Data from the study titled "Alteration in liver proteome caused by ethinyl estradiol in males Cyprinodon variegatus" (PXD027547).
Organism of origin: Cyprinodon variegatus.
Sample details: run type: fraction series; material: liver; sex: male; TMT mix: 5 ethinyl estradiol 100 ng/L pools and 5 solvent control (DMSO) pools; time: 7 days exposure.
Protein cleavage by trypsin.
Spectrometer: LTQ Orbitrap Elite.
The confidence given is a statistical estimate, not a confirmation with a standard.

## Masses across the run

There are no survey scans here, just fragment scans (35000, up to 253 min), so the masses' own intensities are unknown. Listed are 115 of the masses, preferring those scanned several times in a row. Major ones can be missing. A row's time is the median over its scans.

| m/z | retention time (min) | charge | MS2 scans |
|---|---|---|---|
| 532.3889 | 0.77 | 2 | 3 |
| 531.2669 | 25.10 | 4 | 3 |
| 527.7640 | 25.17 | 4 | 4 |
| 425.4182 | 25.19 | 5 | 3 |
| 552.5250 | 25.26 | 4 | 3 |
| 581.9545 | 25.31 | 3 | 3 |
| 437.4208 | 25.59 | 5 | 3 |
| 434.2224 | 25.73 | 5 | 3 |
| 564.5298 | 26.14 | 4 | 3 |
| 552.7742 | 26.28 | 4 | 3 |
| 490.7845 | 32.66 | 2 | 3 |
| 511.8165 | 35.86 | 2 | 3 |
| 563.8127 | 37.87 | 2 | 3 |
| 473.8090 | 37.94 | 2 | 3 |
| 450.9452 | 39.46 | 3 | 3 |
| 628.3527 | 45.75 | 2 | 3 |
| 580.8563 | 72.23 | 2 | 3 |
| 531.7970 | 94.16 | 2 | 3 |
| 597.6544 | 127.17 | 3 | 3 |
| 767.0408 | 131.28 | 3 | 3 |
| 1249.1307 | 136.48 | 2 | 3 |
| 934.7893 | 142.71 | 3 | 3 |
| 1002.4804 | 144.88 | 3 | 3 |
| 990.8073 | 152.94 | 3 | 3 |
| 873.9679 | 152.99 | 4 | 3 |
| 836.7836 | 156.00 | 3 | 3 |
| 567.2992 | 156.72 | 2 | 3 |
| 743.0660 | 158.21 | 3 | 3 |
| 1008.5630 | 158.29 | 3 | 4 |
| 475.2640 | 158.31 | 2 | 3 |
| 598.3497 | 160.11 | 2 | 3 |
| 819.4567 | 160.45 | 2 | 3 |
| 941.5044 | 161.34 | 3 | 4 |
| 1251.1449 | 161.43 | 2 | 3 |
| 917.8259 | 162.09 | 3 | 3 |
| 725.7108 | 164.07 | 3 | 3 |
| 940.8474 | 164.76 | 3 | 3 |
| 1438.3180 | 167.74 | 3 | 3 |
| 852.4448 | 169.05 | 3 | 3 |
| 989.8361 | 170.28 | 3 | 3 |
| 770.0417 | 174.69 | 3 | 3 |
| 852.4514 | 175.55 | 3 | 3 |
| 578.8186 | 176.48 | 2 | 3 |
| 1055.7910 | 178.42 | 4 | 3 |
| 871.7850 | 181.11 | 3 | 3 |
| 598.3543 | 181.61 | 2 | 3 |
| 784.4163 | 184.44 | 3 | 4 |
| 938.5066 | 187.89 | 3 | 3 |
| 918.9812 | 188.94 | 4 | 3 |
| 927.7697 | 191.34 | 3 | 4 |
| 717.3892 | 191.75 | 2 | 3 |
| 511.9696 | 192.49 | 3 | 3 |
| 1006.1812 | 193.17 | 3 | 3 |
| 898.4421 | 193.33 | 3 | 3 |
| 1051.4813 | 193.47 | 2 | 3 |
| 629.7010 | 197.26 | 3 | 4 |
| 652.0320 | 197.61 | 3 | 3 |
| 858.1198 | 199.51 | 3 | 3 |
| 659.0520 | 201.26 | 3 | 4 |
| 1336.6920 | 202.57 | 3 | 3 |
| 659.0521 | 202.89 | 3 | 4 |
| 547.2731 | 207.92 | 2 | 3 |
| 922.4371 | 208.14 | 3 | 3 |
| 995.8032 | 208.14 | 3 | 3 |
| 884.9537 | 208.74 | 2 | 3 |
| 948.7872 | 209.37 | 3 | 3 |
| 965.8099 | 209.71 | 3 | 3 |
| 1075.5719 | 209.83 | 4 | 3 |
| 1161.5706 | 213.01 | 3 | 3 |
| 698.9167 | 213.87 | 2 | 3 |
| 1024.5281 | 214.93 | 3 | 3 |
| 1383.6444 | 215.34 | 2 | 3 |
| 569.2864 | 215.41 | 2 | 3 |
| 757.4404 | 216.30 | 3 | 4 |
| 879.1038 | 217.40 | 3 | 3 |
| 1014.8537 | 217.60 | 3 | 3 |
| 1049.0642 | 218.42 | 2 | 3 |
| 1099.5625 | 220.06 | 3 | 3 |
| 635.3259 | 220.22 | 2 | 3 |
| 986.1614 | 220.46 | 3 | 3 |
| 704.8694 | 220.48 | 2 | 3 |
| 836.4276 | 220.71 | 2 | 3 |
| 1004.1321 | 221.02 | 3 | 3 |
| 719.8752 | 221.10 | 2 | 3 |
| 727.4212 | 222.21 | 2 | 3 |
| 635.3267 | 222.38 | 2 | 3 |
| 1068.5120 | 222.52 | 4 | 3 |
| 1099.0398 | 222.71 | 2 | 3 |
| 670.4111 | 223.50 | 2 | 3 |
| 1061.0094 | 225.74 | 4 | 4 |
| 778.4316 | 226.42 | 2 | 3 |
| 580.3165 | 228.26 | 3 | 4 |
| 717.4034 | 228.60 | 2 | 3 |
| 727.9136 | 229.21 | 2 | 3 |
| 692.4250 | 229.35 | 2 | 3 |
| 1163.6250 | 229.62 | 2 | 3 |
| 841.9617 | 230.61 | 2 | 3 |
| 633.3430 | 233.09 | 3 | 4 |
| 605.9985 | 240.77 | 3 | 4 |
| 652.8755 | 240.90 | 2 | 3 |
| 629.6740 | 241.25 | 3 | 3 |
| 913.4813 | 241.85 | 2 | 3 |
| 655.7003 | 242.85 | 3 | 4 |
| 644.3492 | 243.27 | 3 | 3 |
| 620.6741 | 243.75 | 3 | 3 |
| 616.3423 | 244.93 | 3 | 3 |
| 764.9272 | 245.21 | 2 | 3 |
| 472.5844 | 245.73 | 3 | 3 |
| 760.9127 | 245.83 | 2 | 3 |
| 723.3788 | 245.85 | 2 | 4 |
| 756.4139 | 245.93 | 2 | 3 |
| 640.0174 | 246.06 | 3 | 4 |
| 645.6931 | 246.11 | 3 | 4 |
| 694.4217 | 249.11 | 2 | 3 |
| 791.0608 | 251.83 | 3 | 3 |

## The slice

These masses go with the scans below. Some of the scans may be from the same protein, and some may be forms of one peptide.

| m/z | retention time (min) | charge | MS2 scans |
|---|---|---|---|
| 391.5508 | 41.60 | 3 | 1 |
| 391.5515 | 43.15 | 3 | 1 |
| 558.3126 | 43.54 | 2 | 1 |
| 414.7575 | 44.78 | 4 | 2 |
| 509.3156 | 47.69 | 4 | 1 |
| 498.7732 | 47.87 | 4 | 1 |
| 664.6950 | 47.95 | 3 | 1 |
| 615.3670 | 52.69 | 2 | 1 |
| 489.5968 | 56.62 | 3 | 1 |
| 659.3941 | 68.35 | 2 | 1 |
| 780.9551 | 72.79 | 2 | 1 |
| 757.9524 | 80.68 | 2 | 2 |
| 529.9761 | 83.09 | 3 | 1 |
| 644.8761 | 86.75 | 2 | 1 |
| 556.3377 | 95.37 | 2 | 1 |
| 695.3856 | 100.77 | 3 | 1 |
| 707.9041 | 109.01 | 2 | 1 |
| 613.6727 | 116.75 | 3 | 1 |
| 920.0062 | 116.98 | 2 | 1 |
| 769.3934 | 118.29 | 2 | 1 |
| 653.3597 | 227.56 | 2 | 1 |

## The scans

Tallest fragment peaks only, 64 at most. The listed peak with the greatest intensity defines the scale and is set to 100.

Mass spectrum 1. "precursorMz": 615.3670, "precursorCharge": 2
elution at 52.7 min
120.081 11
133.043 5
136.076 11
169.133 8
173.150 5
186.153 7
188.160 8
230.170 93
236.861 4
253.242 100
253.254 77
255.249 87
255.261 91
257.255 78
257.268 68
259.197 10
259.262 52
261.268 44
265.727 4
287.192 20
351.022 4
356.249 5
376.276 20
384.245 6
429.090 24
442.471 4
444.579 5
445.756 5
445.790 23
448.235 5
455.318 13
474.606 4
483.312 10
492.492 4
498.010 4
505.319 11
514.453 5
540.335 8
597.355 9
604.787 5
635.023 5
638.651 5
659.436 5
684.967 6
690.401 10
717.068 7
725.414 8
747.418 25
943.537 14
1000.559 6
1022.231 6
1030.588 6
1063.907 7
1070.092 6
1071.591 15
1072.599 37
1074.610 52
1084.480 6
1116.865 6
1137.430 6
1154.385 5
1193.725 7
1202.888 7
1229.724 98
Sequence: [TMT6plex]-GPVGGQEK[TMT6plex]
Probability correct: 85%
Annotation: 1229.724 (parent) | 230.170 (intact tag) | 747.418 (y5) | 287.192 (b1) | 376.276 (y1) | 943.537 (y7) | 455.318 (a3) | 505.319 (y2) | 690.401 (y4) | 483.312 (b3) | 259.197 (a1) | 597.355 (b5) | 725.414 (b6) | 540.335 (b4) | 384.245 (b2) | 356.249 (a2)

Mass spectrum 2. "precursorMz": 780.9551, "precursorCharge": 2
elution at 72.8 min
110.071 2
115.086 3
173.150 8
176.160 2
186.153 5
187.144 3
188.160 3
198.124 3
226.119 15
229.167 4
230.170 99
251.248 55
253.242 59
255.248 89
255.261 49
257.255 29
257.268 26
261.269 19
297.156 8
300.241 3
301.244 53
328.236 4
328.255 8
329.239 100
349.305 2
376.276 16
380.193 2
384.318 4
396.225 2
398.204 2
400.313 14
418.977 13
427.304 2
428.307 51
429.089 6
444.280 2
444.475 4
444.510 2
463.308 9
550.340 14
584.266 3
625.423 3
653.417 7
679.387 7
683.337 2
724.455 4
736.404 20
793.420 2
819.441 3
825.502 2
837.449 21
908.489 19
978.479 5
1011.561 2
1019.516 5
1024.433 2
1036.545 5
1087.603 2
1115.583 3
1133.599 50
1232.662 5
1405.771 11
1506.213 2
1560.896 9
Sequence: [TMT6plex]-VVPQATGESSK[TMT6plex]
Probability correct: 99%
Annotation: 329.239 (b1) | 230.170 (intact tag) | 301.244 (a1) | 428.307 (b2) | 1133.599 (y9) | 837.449 (y6) | 736.404 (y5) | 908.489 (y7) | 376.276 (y1) | 226.119 (PQ internal) | 550.340 (y3) | 400.313 (a2) | 463.308 (y2) | 1560.896 (parent) | 297.156 (PQA internal) | 679.387 (y4) | 653.417 (b4) | 1036.545 (y8) | 1232.662 (y10) | 1019.516 (y8-NH3) | 724.455 (b5) | 1115.583 (y9-H2O) | 198.124 (PQ-CO internal) | 819.441 (y6-H2O) | 625.423 (a4) | 584.266 (PQATGE internal) | 398.204 (PQAT internal) | 1011.561 (b8) | 396.225 (VPQA internal) | 825.502 (b6)

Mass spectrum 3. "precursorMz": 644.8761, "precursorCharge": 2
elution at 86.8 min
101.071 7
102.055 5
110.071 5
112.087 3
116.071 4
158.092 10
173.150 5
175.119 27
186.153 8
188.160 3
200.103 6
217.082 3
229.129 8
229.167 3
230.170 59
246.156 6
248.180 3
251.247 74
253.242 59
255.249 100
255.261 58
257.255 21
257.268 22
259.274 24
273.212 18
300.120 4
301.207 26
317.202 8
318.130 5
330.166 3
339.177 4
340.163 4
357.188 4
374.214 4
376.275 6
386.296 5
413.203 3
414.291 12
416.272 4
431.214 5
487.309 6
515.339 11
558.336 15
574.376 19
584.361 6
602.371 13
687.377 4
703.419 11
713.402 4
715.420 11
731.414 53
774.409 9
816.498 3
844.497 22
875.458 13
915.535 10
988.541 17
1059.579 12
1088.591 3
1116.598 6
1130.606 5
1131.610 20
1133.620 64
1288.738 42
Sequence: [TMT6plex]-ALTSELAQAR
Probability correct: 99%
Annotation: 230.170 (intact tag) | 731.414 (b5) | 1288.738 (parent) | 175.119 (y1) | 301.207 (b1) | 844.497 (b6) | 574.376 (a4) | 273.212 (a1) | 988.541 (y9) | 558.336 (y5) | 875.458 (y8) | 602.371 (b4) | 414.291 (b2) | 703.419 (a5) | 515.339 (b3) | 158.092 (y1-NH3) | 915.535 (b7) | 774.409 (y7) | 229.129 (y2-NH3) | 101.071 (Imm-Q) | 584.361 (b4-H2O) | 246.156 (y2) | 386.296 (a2) | 102.055 (Imm-E) | 431.214 (LTSE internal) | 318.130 (TSE internal) | 300.120 (TSE-H2O internal) | 713.402 (b5-H2O) | 687.377 (y6) | 357.188 (y3-NH3) | 374.214 (y3) | 112.087 (Imm-R-NH3) | 330.166 (SEL internal) | 816.498 (a6)

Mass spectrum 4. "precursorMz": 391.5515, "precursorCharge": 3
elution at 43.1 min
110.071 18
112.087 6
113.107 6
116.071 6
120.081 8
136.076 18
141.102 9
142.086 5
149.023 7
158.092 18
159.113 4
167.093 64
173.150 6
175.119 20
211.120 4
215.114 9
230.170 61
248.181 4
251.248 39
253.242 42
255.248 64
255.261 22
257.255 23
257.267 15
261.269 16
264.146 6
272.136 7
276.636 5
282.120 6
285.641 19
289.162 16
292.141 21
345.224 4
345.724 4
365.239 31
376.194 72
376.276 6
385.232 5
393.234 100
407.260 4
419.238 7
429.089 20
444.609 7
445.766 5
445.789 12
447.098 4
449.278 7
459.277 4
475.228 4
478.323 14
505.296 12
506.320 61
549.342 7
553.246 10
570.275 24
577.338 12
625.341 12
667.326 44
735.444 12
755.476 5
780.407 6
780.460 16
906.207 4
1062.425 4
Sequence: [TMT6plex]-YLPH[Carbamidomethyl]SGGR
Probability correct: 90%
Annotation: 393.234 (b1) | 376.194 (y4) | 506.320 (b2) | 230.170 (intact tag) | 667.326 (y6) | 365.239 (a1) | 570.275 (y5) | 292.141 (PH[Carbamidomethyl] internal) | 175.119 (y1) | 285.641 (y5^2) | 136.076 (Imm-Y) | 158.092 (y1-NH3) | 110.071 (Imm-H) | 289.162 (y3) | 478.323 (a2) | 553.246 (y5-NH3) | 215.114 (y2-NH3) | 272.136 (y3-NH3) | 264.146 (PH[Carbamidomethyl]-CO internal) | 282.120 (H[Carbamidomethyl]S internal) | 780.407 (y7) | 112.087 (Imm-R-NH3) | 276.636 (y5-H2O^2)

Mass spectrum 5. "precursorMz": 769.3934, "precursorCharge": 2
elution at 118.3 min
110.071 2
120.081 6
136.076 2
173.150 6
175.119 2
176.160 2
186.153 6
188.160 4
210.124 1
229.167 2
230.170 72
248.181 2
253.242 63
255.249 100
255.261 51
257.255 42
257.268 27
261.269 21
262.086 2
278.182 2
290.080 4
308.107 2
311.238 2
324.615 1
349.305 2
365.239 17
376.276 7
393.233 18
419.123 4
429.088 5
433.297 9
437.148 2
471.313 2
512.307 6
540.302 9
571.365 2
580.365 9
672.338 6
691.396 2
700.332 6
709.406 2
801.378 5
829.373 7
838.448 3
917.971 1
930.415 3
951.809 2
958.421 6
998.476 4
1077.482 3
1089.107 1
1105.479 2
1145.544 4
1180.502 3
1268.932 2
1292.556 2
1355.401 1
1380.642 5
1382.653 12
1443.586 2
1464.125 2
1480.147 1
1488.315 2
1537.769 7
Sequence: [TMT6plex]-YFC[Carbamidomethyl]EEFGK[TMT6plex]
Probability correct: 99%
Annotation: 230.170 (intact tag) | 393.233 (b1) | 365.239 (a1) | 580.365 (y3) | 433.297 (y2) | 540.302 (b2) | 829.373 (b4) | 1537.769 (parent) | 376.276 (y1) | 958.421 (b5) | 700.332 (b3) | 512.307 (a2) | 120.081 (Imm-F) | 672.338 (a3) | 801.378 (a4) | 1145.544 (y7) | 419.123 (C[Carbamidomethyl]EE internal) | 998.476 (y6) | 838.448 (y5) | 709.406 (y4) | 1105.479 (b6) | 136.076 (Imm-Y) | 437.148 (FC[Carbamidomethyl]E internal) | 691.396 (y4-H2O)

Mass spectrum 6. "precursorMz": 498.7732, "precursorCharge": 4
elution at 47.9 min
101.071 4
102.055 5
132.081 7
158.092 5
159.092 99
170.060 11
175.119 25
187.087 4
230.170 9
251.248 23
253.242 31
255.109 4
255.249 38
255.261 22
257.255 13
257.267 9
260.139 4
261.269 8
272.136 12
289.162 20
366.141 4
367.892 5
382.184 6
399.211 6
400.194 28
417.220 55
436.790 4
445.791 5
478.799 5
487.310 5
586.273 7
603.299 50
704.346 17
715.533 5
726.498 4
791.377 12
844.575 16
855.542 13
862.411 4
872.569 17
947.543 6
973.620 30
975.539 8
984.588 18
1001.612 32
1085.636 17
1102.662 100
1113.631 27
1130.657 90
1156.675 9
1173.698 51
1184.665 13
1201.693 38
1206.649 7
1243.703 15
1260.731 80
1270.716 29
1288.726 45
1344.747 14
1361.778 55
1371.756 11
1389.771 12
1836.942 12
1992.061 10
Sequence: [TMT6plex]-RK[TMT6plex]EEEASTWQNR
Probability correct: 99%
Annotation: 1102.662 (a5) | 159.092 (Imm-W) | 1130.657 (b5) | 1260.731 (a7) | 417.220 (y3) | 1361.778 (a8) | 1173.698 (a6) | 603.299 (y4) | 1288.726 (b7) | 1201.693 (b6) | 1001.612 (b4) | 973.620 (a4) | 1270.716 (b7-H2O) | 400.194 (y3-NH3) | 1113.631 (b5-NH3) | 175.119 (y1) | 289.162 (y2) | 984.588 (b4-NH3) | 872.569 (b3) | 704.346 (y5) | 844.575 (a3) | 1184.665 (b6-NH3) | 855.542 (b3-NH3) | 272.136 (y2-NH3) | 791.377 (y6) | 1389.771 (b8) | 1371.756 (b8-H2O) | 1992.061 (parent) | 230.170 (intact tag) | 586.273 (y4-NH3) | 399.211 (y3-H2O) | 487.310 (K[TMT6plex]E internal) | 158.092 (y1-NH3) | 715.533 (a2) | 102.055 (Imm-E) | 726.498 (b2-NH3) | 101.071 (Imm-Q) | 436.790 (b3^2) | 862.411 (y7)

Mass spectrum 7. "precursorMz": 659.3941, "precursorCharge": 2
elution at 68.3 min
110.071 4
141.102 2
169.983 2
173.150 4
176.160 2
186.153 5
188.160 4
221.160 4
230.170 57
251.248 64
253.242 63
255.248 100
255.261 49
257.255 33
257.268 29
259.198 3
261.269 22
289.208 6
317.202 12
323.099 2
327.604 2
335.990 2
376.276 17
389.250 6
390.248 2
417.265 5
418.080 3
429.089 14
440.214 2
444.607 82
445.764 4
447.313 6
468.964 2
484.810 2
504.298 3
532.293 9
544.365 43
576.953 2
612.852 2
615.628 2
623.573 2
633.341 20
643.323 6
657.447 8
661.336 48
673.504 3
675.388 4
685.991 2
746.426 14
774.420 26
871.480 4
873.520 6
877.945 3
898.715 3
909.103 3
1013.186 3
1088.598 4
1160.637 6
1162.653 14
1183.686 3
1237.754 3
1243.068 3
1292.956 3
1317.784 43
Sequence: [TMT6plex]-SQSELPAK[TMT6plex]
Probability correct: 99%
Annotation: 230.170 (intact tag) | 661.336 (b4) | 1317.784 (parent) | 544.365 (y3) | 774.420 (b5) | 633.341 (a4) | 376.276 (y1) | 746.426 (a5) | 317.202 (b1) | 532.293 (b3) | 657.447 (y4) | 873.520 (y6) | 643.323 (b4-H2O) | 289.208 (a1) | 447.313 (y2) | 417.265 (a2) | 871.480 (b6) | 504.298 (a3)

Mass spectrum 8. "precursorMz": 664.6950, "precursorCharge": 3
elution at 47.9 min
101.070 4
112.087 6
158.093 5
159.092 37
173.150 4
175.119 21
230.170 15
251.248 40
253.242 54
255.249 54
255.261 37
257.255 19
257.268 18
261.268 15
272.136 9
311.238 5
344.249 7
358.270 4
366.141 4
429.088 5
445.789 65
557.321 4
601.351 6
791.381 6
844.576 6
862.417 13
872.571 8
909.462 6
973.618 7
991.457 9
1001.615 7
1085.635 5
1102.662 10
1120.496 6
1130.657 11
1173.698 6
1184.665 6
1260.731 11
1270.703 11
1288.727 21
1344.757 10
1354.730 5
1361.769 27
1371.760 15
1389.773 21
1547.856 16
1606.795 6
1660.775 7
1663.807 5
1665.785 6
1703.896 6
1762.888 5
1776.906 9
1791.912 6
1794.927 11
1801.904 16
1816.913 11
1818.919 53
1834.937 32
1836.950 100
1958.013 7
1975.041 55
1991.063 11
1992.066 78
The same neutral mass as scan 6, in a different charge state and at about the same time. The peaks in common include that scan's b3, b4, b5, b7, b8, y1, y6 and y7.
Sequence: [TMT6plex]-RK[TMT6plex]EEEASTWQNR
Probability correct: 99%
Annotation: 1992.066 (parent) | 159.092 (Imm-W) | 175.119 (y1) | 1288.727 (b7) | 1389.773 (b8) | 230.170 (intact tag) | 1371.760 (b8-H2O) | 862.417 (y7) | 1260.731 (a7) | 1130.657 (b5) | 1102.662 (a5) | 272.136 (y2-NH3) | 991.457 (y8) | 872.571 (b3) | 973.618 (a4) | 1001.615 (b4) | 1606.795 (y11) | 112.087 (Imm-R-NH3) | 1120.496 (y9) | 601.351 (b6^2) | 844.576 (a3) | 1184.665 (b6-NH3) | 791.381 (y6) | 158.093 (y1-NH3) | 557.321 (b5-NH3^2) | 101.070 (Imm-Q)

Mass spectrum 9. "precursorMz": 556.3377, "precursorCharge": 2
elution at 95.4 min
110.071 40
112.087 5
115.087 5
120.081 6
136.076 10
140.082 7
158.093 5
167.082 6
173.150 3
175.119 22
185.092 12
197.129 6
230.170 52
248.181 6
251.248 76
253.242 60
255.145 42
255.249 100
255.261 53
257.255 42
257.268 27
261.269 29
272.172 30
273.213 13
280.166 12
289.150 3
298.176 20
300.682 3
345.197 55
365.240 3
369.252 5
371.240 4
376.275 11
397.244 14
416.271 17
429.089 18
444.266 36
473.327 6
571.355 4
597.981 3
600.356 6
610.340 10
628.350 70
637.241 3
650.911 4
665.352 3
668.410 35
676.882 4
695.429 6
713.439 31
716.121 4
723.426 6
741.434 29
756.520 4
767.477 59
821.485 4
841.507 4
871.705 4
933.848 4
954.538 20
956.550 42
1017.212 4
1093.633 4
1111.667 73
Sequence: [TMT6plex]-DVPSIVPR
Probability correct: 99%
Annotation: 1111.667 (parent) | 628.350 (b4) | 767.477 (y7) | 345.197 (b1) | 230.170 (intact tag) | 255.145 (y2-NH3) | 444.266 (b2) | 668.410 (y6) | 713.439 (a5) | 272.172 (y2) | 741.434 (b5) | 175.119 (y1) | 298.176 (PSI internal) | 416.271 (a2) | 397.244 (VPSI internal) | 280.166 (PSI-H2O internal) | 610.340 (b4-H2O) | 723.426 (b5-H2O) | 600.356 (a4) | 158.093 (y1-NH3) | 112.087 (Imm-R-NH3) | 571.355 (y5) | 371.240 (y3)

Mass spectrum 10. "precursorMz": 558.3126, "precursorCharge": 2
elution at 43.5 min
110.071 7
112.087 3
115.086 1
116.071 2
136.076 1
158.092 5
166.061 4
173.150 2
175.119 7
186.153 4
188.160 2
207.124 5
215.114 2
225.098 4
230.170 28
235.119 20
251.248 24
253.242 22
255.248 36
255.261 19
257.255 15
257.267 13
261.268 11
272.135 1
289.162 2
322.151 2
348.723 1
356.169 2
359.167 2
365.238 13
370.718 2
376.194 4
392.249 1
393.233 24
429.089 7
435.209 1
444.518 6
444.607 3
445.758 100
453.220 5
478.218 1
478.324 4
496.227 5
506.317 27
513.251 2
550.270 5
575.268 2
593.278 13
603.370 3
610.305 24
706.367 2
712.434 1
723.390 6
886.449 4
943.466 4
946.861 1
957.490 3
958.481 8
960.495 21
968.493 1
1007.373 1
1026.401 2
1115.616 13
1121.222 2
Against scan 4, this peptide measures about 57.02 Da lighter. Shared peaks include scan 4's b1, b2, y1, y3 and y4. Moved by the same mass: scan 4's y5 to 513.251, y6 to 610.305, y7 to 723.390.
Sequence: [TMT6plex]-YLPHSGGR
Probability correct: 99%
Annotation: 230.170 (intact tag) | 506.317 (b2) | 393.233 (b1) | 610.305 (y6) | 593.278 (y6-NH3) | 1115.616 (parent) | 365.238 (a1) | 175.119 (y1) | 110.071 (Imm-H) | 723.390 (y7) | 496.227 (y5-NH3) | 158.092 (y1-NH3) | 478.324 (a2) | 376.194 (y4) | 603.370 (b3) | 112.087 (Imm-R-NH3) | 289.162 (y3) | 322.151 (PHS internal) | 215.114 (y2-NH3) | 359.167 (y4-NH3) | 513.251 (y5) | 370.718 (b4^2) | 706.367 (y7-NH3) | 136.076 (Imm-Y) | 272.135 (y3-NH3)

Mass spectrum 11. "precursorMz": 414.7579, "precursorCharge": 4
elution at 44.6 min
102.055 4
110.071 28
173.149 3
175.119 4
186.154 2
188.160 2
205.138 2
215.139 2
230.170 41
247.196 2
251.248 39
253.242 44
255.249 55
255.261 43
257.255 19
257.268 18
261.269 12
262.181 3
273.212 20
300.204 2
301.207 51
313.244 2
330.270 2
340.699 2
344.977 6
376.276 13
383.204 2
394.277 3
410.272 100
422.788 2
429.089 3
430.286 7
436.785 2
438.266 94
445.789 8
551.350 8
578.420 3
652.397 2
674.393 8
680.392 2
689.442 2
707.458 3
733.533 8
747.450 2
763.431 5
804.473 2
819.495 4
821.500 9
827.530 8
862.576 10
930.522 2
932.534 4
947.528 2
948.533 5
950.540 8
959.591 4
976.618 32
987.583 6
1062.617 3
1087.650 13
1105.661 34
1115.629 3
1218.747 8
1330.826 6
Sequence: [TMT6plex]-AHLENEK[TMT6plex]K[TMT6plex]
Probability correct: 99%
Annotation: 410.272 (a2) | 438.266 (b2) | 301.207 (b1) | 230.170 (intact tag) | 1105.661 (y5) | 976.618 (y4) | 110.071 (Imm-H) | 273.212 (a1) | 376.276 (y1) | 1087.650 (y5-H2O) | 862.576 (y3) | 733.533 (y2) | 551.350 (b3) | 1218.747 (y6) | 102.055 (Imm-E) | 959.591 (y4-NH3) | 680.392 (b4) | 340.699 (b4^2) | 652.397 (a4) | 422.788 (y3-H2O^2)

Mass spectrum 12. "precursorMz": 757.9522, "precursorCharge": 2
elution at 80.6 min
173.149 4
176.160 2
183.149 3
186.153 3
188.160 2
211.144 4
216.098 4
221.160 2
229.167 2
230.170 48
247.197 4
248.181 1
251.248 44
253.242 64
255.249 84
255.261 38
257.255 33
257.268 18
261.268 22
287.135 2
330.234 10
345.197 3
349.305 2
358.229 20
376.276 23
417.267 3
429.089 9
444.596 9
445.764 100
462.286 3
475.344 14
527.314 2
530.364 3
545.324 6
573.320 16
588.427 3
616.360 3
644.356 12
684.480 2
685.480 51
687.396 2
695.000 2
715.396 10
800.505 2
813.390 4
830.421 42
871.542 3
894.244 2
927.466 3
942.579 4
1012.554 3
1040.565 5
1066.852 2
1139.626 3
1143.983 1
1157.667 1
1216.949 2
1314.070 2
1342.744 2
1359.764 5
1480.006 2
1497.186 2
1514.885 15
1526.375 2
Sequence: [TMT6plex]-QSQAADPLVK[TMT6plex]
Probability correct: 99%
Annotation: 685.480 (y4) | 230.170 (intact tag) | 830.421 (b6) | 376.276 (y1) | 358.229 (b1) | 573.320 (b3) | 1514.885 (parent) | 475.344 (y2) | 644.356 (b4) | 330.234 (a1) | 715.396 (b5) | 545.324 (a3) | 1040.565 (b8) | 813.390 (b6-NH3) | 942.579 (y7) | 417.267 (a2) | 616.360 (a4) | 871.542 (y6) | 588.427 (y3) | 1139.626 (b9) | 927.466 (b7) | 687.396 (a5) | 800.505 (y5) | 527.314 (y8-NH3^2) | 287.135 (SQA internal) | 1157.667 (y9)

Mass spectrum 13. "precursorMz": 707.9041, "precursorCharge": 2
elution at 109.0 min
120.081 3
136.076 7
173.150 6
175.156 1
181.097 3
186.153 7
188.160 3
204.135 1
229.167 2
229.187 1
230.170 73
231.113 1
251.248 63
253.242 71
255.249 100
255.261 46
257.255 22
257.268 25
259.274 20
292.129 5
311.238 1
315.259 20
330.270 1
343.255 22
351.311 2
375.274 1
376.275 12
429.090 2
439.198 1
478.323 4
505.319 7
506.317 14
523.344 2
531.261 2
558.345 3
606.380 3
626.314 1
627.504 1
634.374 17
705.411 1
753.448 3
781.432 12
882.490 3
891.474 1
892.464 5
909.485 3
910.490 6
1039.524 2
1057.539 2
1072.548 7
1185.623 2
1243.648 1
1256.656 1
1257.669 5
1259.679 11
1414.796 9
Sequence: [TMT6plex]-LYQFEEK[TMT6plex]
Probability correct: 99%
Annotation: 230.170 (intact tag) | 343.255 (b1) | 315.259 (a1) | 634.374 (b3) | 506.317 (b2) | 781.432 (b4) | 376.275 (y1) | 1414.796 (parent) | 505.319 (y2) | 136.076 (Imm-Y) | 1072.548 (y6) | 910.490 (b5) | 892.464 (b5-H2O) | 478.323 (a2) | 606.380 (a3) | 120.081 (Imm-F) | 753.448 (a4) | 909.485 (y5) | 882.490 (a5) | 1039.524 (b6) | 891.474 (y5-H2O) | 439.198 (YQF internal)

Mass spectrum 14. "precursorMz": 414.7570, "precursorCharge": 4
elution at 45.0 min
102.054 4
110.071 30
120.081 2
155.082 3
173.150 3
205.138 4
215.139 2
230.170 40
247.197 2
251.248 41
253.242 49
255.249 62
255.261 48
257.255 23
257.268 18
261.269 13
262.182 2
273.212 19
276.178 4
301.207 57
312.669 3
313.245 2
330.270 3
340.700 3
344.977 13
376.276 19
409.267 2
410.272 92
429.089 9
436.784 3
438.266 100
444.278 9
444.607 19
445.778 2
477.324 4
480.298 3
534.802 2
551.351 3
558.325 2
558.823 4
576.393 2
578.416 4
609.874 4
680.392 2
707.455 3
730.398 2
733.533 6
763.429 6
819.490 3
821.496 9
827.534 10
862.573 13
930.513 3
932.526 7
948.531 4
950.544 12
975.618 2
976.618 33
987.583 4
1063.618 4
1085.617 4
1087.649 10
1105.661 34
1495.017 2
Same precursor as scan 11 and at about the same time. Shared peaks include that scan's b3, b4, b4^2, y1, y2, y3, y4 and y5.
Sequence: [TMT6plex]-AHLENEK[TMT6plex]K[TMT6plex]
Probability correct: 99%
Annotation: 438.266 (b2) | 410.272 (a2) | 301.207 (b1) | 230.170 (intact tag) | 1105.661 (y5) | 976.618 (y4) | 110.071 (Imm-H) | 376.276 (y1) | 273.212 (a1) | 862.573 (y3) | 1087.649 (y5-H2O) | 733.533 (y2) | 102.054 (Imm-E) | 276.178 (b3^2) | 609.874 (y6^2) | 480.298 (y4-NH3^2) | 551.351 (b3) | 340.700 (b4^2) | 680.392 (b4) | 730.398 (ENEK[TMT6plex] internal)

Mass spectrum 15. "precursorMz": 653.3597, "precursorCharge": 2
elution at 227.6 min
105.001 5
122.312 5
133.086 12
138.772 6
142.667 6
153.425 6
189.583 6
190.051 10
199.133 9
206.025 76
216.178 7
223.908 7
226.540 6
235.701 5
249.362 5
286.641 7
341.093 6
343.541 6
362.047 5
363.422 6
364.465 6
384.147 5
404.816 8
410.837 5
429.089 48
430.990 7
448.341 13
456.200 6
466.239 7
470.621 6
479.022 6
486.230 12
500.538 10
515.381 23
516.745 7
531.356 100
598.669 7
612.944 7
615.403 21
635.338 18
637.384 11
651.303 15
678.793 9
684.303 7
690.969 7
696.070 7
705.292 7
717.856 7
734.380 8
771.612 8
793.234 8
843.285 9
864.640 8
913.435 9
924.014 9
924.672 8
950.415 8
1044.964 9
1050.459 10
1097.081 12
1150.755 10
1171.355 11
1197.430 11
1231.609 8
Sequence: not identified

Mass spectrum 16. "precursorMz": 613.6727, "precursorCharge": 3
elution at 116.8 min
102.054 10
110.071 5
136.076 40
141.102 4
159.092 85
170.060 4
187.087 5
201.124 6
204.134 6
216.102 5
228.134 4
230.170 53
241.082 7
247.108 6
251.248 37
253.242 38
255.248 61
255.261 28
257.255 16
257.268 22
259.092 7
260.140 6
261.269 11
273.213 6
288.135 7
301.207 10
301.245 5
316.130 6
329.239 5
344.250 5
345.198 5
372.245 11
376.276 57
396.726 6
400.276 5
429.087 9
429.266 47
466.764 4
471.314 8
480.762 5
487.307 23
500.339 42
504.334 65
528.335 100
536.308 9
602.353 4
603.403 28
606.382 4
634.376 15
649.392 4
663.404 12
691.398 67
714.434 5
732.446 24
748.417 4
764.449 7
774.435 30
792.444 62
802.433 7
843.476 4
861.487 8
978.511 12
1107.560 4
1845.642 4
Sequence: [TMT6plex]-AAGVYTWEEVQK[TMT6plex]
Probability correct: 99%
Annotation: 528.335 (b4) | 159.092 (Imm-W) | 691.398 (b5) | 504.334 (y2) | 792.444 (b6) | 376.276 (y1) | 230.170 (intact tag) | 429.266 (b3) | 500.339 (a4) | 136.076 (Imm-Y) | 774.435 (b6-H2O) | 603.403 (y3) | 732.446 (y4) | 487.307 (y2-NH3) | 663.404 (a5) | 372.245 (b2) | 102.054 (Imm-E) | 301.207 (b1) | 861.487 (y5) | 241.082 (EE-H2O internal) | 764.449 (a6) | 288.135 (TW internal) | 259.092 (EE internal) | 316.130 (WE internal) | 260.140 (TW-CO internal) | 273.213 (a1) | 714.434 (y4-H2O) | 344.250 (a2) | 228.134 (VQ internal) | 1107.560 (b8) | 843.476 (y5-H2O)

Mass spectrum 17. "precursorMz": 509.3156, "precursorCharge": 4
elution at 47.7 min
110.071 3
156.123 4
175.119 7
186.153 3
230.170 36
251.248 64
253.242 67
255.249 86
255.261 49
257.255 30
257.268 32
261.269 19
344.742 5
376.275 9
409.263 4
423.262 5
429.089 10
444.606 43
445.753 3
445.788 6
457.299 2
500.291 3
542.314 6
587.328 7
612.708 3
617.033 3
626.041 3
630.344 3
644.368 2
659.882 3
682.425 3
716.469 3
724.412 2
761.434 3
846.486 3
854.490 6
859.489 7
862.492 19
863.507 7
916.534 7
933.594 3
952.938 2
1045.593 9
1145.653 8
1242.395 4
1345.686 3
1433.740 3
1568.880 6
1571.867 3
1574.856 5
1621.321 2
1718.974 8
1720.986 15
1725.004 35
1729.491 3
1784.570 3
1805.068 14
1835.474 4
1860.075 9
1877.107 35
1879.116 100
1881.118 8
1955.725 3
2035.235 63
Sequence: [TMT6plex]-K[TMT6plex]EEAEQQK[TMT6plex]K[TMT6plex]
Probability correct: 90%
Annotation: 230.170 (intact tag) | 376.275 (y1) | 1045.593 (b5) | 587.328 (b6^2) | 423.262 (b3^2) | 716.469 (b2) | 659.882 (y7^2) | 724.412 (y8^2)

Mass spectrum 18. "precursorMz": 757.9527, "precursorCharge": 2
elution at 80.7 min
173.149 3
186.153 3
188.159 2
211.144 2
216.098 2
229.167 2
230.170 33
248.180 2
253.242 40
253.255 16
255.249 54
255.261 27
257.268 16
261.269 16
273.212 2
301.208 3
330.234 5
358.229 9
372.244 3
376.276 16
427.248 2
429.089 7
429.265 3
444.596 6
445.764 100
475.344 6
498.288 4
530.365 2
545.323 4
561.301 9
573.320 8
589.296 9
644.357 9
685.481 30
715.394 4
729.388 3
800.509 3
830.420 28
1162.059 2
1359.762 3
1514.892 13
The same precursor as scan 12 and at about the same time. Shared peaks include scan 12's b3, b4, b5, b6, y1, y2, y4 and y5.
Sequence: [TMT6plex]-QSQAADPLVK[TMT6plex]
Probability correct: 99%
Annotation: 230.170 (intact tag) | 685.481 (y4) | 830.420 (b6) | 376.276 (y1) | 1514.892 (parent) | 644.357 (b4) | 358.229 (b1) | 573.320 (b3) | 475.344 (y2) | 330.234 (a1) | 715.394 (b5) | 545.323 (a3) | 800.509 (y5) | 427.248 (b2-H2O)

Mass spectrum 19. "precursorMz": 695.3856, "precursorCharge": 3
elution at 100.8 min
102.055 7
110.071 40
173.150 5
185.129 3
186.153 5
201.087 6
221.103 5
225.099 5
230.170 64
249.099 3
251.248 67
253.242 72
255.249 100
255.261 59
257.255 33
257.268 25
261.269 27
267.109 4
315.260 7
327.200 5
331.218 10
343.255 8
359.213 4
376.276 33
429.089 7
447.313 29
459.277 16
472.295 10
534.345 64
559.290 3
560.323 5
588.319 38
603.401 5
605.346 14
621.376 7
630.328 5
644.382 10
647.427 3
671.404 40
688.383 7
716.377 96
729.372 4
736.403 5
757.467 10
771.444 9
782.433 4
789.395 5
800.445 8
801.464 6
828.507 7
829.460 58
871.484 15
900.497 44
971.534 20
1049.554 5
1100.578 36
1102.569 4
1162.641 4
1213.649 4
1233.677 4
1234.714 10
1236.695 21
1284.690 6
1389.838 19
Sequence: [TMT6plex]-TQEQLAAELAEHSAK[TMT6plex]
Probability correct: 99%
Annotation: 716.377 (b4) | 230.170 (intact tag) | 534.345 (y3) | 829.460 (b5) | 900.497 (b6) | 110.071 (Imm-H) | 671.404 (y4) | 588.319 (b3) | 1100.578 (b8) | 376.276 (y1) | 447.313 (y2) | 971.534 (b7) | 459.277 (b2) | 871.484 (y6) | 331.218 (b1) | 800.445 (y5) | 102.055 (Imm-E) | 688.383 (a4) | 801.464 (a5) | 201.087 (AE internal) | 1284.690 (b10) | 327.200 (y4-H2O^2) | 560.323 (a3) | 225.099 (HS internal) | 267.109 (EH internal) | 782.433 (y5-H2O) | 249.099 (EH-H2O internal) | 185.129 (LA internal)

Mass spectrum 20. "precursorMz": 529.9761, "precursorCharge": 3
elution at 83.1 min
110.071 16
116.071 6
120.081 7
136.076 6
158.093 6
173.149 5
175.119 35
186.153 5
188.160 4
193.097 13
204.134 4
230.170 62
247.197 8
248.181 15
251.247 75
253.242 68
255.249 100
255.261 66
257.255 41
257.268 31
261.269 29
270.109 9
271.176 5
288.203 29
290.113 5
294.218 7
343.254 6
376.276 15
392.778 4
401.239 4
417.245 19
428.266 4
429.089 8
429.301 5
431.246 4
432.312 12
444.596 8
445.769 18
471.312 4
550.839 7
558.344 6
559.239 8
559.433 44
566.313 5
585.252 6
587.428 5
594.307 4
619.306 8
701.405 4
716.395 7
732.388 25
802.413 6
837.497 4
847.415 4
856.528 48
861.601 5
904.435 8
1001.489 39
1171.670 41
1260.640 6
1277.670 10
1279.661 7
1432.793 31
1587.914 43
Sequence: [TMT6plex]-K[TMT6plex]PGDLSDELR
Probability correct: 99%
Annotation: 230.170 (intact tag) | 856.528 (b4) | 559.433 (a1) | 1587.914 (parent) | 1171.670 (b7) | 1001.489 (y9) | 175.119 (y1) | 288.203 (y2) | 732.388 (y6) | 417.245 (y3) | 270.109 (PGD internal) | 619.306 (y5) | 904.435 (y8) | 294.218 (b1^2) | 158.093 (y1-NH3) | 585.252 (PGDLSD internal) | 587.428 (b1) | 271.176 (y2-NH3) | 847.415 (y7)

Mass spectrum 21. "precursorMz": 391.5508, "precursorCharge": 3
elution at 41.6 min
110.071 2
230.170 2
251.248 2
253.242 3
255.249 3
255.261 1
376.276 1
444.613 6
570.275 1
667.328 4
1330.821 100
Sequence: [TMT6plex]-YLPH[Carbamidomethyl]SGGR
Probability correct: 35%
Annotation: 667.328 (y6) | 110.071 (Imm-H) | 230.170 (intact tag) | 570.275 (y5)

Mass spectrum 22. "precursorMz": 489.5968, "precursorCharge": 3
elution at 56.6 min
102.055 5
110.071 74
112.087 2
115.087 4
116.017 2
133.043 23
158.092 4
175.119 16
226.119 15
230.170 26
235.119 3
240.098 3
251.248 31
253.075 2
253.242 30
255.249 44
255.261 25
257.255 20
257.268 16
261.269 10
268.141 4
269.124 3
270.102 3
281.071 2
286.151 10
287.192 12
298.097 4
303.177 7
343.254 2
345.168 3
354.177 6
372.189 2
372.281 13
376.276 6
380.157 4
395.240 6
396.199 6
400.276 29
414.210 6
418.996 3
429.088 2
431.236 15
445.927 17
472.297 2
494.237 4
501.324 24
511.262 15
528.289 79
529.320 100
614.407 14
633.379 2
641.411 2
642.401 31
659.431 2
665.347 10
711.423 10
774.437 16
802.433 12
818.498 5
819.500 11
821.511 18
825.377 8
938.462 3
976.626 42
Sequence: [TMT6plex]-GLEIC[Carbamidomethyl]HPQQR
Probability correct: 99%
Annotation: 529.320 (b3) | 528.289 (y4) | 110.071 (Imm-H) | 642.401 (b4) | 400.276 (b2) | 230.170 (intact tag) | 501.324 (a3) | 133.043 (Imm-C(cam)) | 175.119 (y1) | 774.437 (a5) | 226.119 (PQ internal) | 431.236 (y3) | 511.262 (y4-NH3) | 614.407 (a4) | 372.281 (a2) | 287.192 (b1) | 802.433 (b5) | 665.347 (y5) | 286.151 (y2-NH3) | 825.377 (y6) | 303.177 (y2) | 414.210 (y3-NH3) | 354.177 (PQQ internal) | 102.055 (Imm-E) | 158.092 (y1-NH3) | 298.097 (C[Carbamidomethyl]H internal) | 938.462 (y7) | 235.119 (HP internal) | 270.102 (C[Carbamidomethyl]H-CO internal) | 112.087 (Imm-R-NH3)

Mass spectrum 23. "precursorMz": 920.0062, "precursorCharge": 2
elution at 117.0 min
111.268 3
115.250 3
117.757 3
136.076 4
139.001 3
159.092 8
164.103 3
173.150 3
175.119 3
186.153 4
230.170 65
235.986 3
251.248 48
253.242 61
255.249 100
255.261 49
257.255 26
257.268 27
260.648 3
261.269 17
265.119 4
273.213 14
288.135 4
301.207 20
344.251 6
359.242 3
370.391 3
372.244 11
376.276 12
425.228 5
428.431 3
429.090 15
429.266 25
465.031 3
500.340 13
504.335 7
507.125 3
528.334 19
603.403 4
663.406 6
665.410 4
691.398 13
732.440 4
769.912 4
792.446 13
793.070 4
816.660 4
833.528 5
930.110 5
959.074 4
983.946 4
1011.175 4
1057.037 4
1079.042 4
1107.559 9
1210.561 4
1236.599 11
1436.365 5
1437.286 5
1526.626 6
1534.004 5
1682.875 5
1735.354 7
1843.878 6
The same neutral mass as scan 16, in a different charge state and at about the same time. Recurring here: that scan's b4, b5, b6, b8, y1, y2, y3 and y4.
Sequence: [TMT6plex]-AAGVYTWEEVQK[TMT6plex]
Probability correct: 99%
Annotation: 230.170 (intact tag) | 429.266 (b3) | 301.207 (b1) | 528.334 (b4) | 273.213 (a1) | 792.446 (b6) | 500.340 (a4) | 691.398 (b5) | 376.276 (y1) | 372.244 (b2) | 1236.599 (b9) | 1107.559 (b8) | 159.092 (Imm-W) | 504.335 (y2) | 663.406 (a5) | 344.251 (a2) | 732.440 (y4) | 769.912 (y11^2) | 603.403 (y3) | 136.076 (Imm-Y)

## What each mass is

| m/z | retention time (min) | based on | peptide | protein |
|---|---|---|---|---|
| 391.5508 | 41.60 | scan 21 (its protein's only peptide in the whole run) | [TMT6plex]-YLPH[Carbamidomethyl]SGGR (only a guess) | RPS5, if the peptide is right (rests on one peptide) |
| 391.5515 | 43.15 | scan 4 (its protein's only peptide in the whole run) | [TMT6plex]-YLPH[Carbamidomethyl]SGGR | RPS5 (rests on one peptide) |
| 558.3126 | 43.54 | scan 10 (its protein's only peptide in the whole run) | [TMT6plex]-YLPHSGGR | RPS5 (rests on one peptide) |
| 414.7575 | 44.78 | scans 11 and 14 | [TMT6plex]-AHLENEK[TMT6plex]K[TMT6plex] | Ezrin b (A0A3Q2DNY9) |
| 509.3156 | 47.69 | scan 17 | [TMT6plex]-K[TMT6plex]EEAEQQK[TMT6plex]K[TMT6plex] | Splicing factor 3b, subunit 2 (A0A3Q2DP68) |
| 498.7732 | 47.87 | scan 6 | [TMT6plex]-RK[TMT6plex]EEEASTWQNR | Ezrin b (A0A3Q2DNY9) |
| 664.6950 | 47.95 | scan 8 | [TMT6plex]-RK[TMT6plex]EEEASTWQNR | Ezrin b (A0A3Q2DNY9) |
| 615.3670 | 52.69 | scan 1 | [TMT6plex]-GPVGGQEK[TMT6plex] | Heat shock protein 4b (A0A3Q2DAN5) |
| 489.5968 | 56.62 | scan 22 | [TMT6plex]-GLEIC[Carbamidomethyl]HPQQR | Acyl-CoA thioesterase 9, tandem duplicate 1 (A0A3Q2E9E2) |
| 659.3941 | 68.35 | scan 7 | [TMT6plex]-SQSELPAK[TMT6plex] | Acyl-CoA thioesterase 9, tandem duplicate 1 (A0A3Q2E9E2) |
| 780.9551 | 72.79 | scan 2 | [TMT6plex]-VVPQATGESSK[TMT6plex] | Heat shock protein 4b (A0A3Q2DAN5) |
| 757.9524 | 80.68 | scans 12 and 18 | [TMT6plex]-QSQAADPLVK[TMT6plex] | Heat shock protein 4b (A0A3Q2DAN5) |
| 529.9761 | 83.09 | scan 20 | [TMT6plex]-K[TMT6plex]PGDLSDELR | Splicing factor 3b, subunit 2 (A0A3Q2DP68) |
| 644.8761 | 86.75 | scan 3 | [TMT6plex]-ALTSELAQAR | Ezrin b (A0A3Q2DNY9) |
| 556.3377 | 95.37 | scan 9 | [TMT6plex]-DVPSIVPR | Acyl-CoA thioesterase 9, tandem duplicate 1 (A0A3Q2E9E2) |
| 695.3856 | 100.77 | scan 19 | [TMT6plex]-TQEQLAAELAEHSAK[TMT6plex] | Ezrin b (A0A3Q2DNY9) |
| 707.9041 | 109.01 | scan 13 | [TMT6plex]-LYQFEEK[TMT6plex] | Ezrin b (A0A3Q2DNY9) |
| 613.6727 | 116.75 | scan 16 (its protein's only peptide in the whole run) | [TMT6plex]-AAGVYTWEEVQK[TMT6plex] | acyl-CoA (8-3)-desaturase (A0A3Q2CEL1) (rests on one peptide) |
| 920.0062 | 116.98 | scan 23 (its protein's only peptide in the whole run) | [TMT6plex]-AAGVYTWEEVQK[TMT6plex] | acyl-CoA (8-3)-desaturase (A0A3Q2CEL1) (rests on one peptide) |
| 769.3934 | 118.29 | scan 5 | [TMT6plex]-YFC[Carbamidomethyl]EEFGK[TMT6plex] | Heat shock protein 4b (A0A3Q2DAN5) |
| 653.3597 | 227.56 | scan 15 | unassigned | - |

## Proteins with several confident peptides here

- Scans 1, 2, 5, 12 and 18: 4 peptides of Heat shock protein 4b (A0A3Q2DAN5). These scans cover residues 243-250, 467-477, 759-768 and 807-814 of its 845 residues.
- Scans 3, 6, 8, 11, 13, 14 and 19: 5 peptides of Ezrin b (A0A3Q2DNY9). These scans cover residues 321-328, 351-357, 413-427, 437-448 and 529-538 of its 582 residues.
- Scans 7, 9 and 22: 3 peptides of Acyl-CoA thioesterase 9, tandem duplicate 1 (A0A3Q2E9E2). These scans cover residues 80-87, 301-310 and 406-413 of its 434 residues.
- Scans 17 and 20: 2 peptides of Splicing factor 3b, subunit 2 (A0A3Q2DP68). These scans cover residues 299-307 and 558-567 of its 848 residues.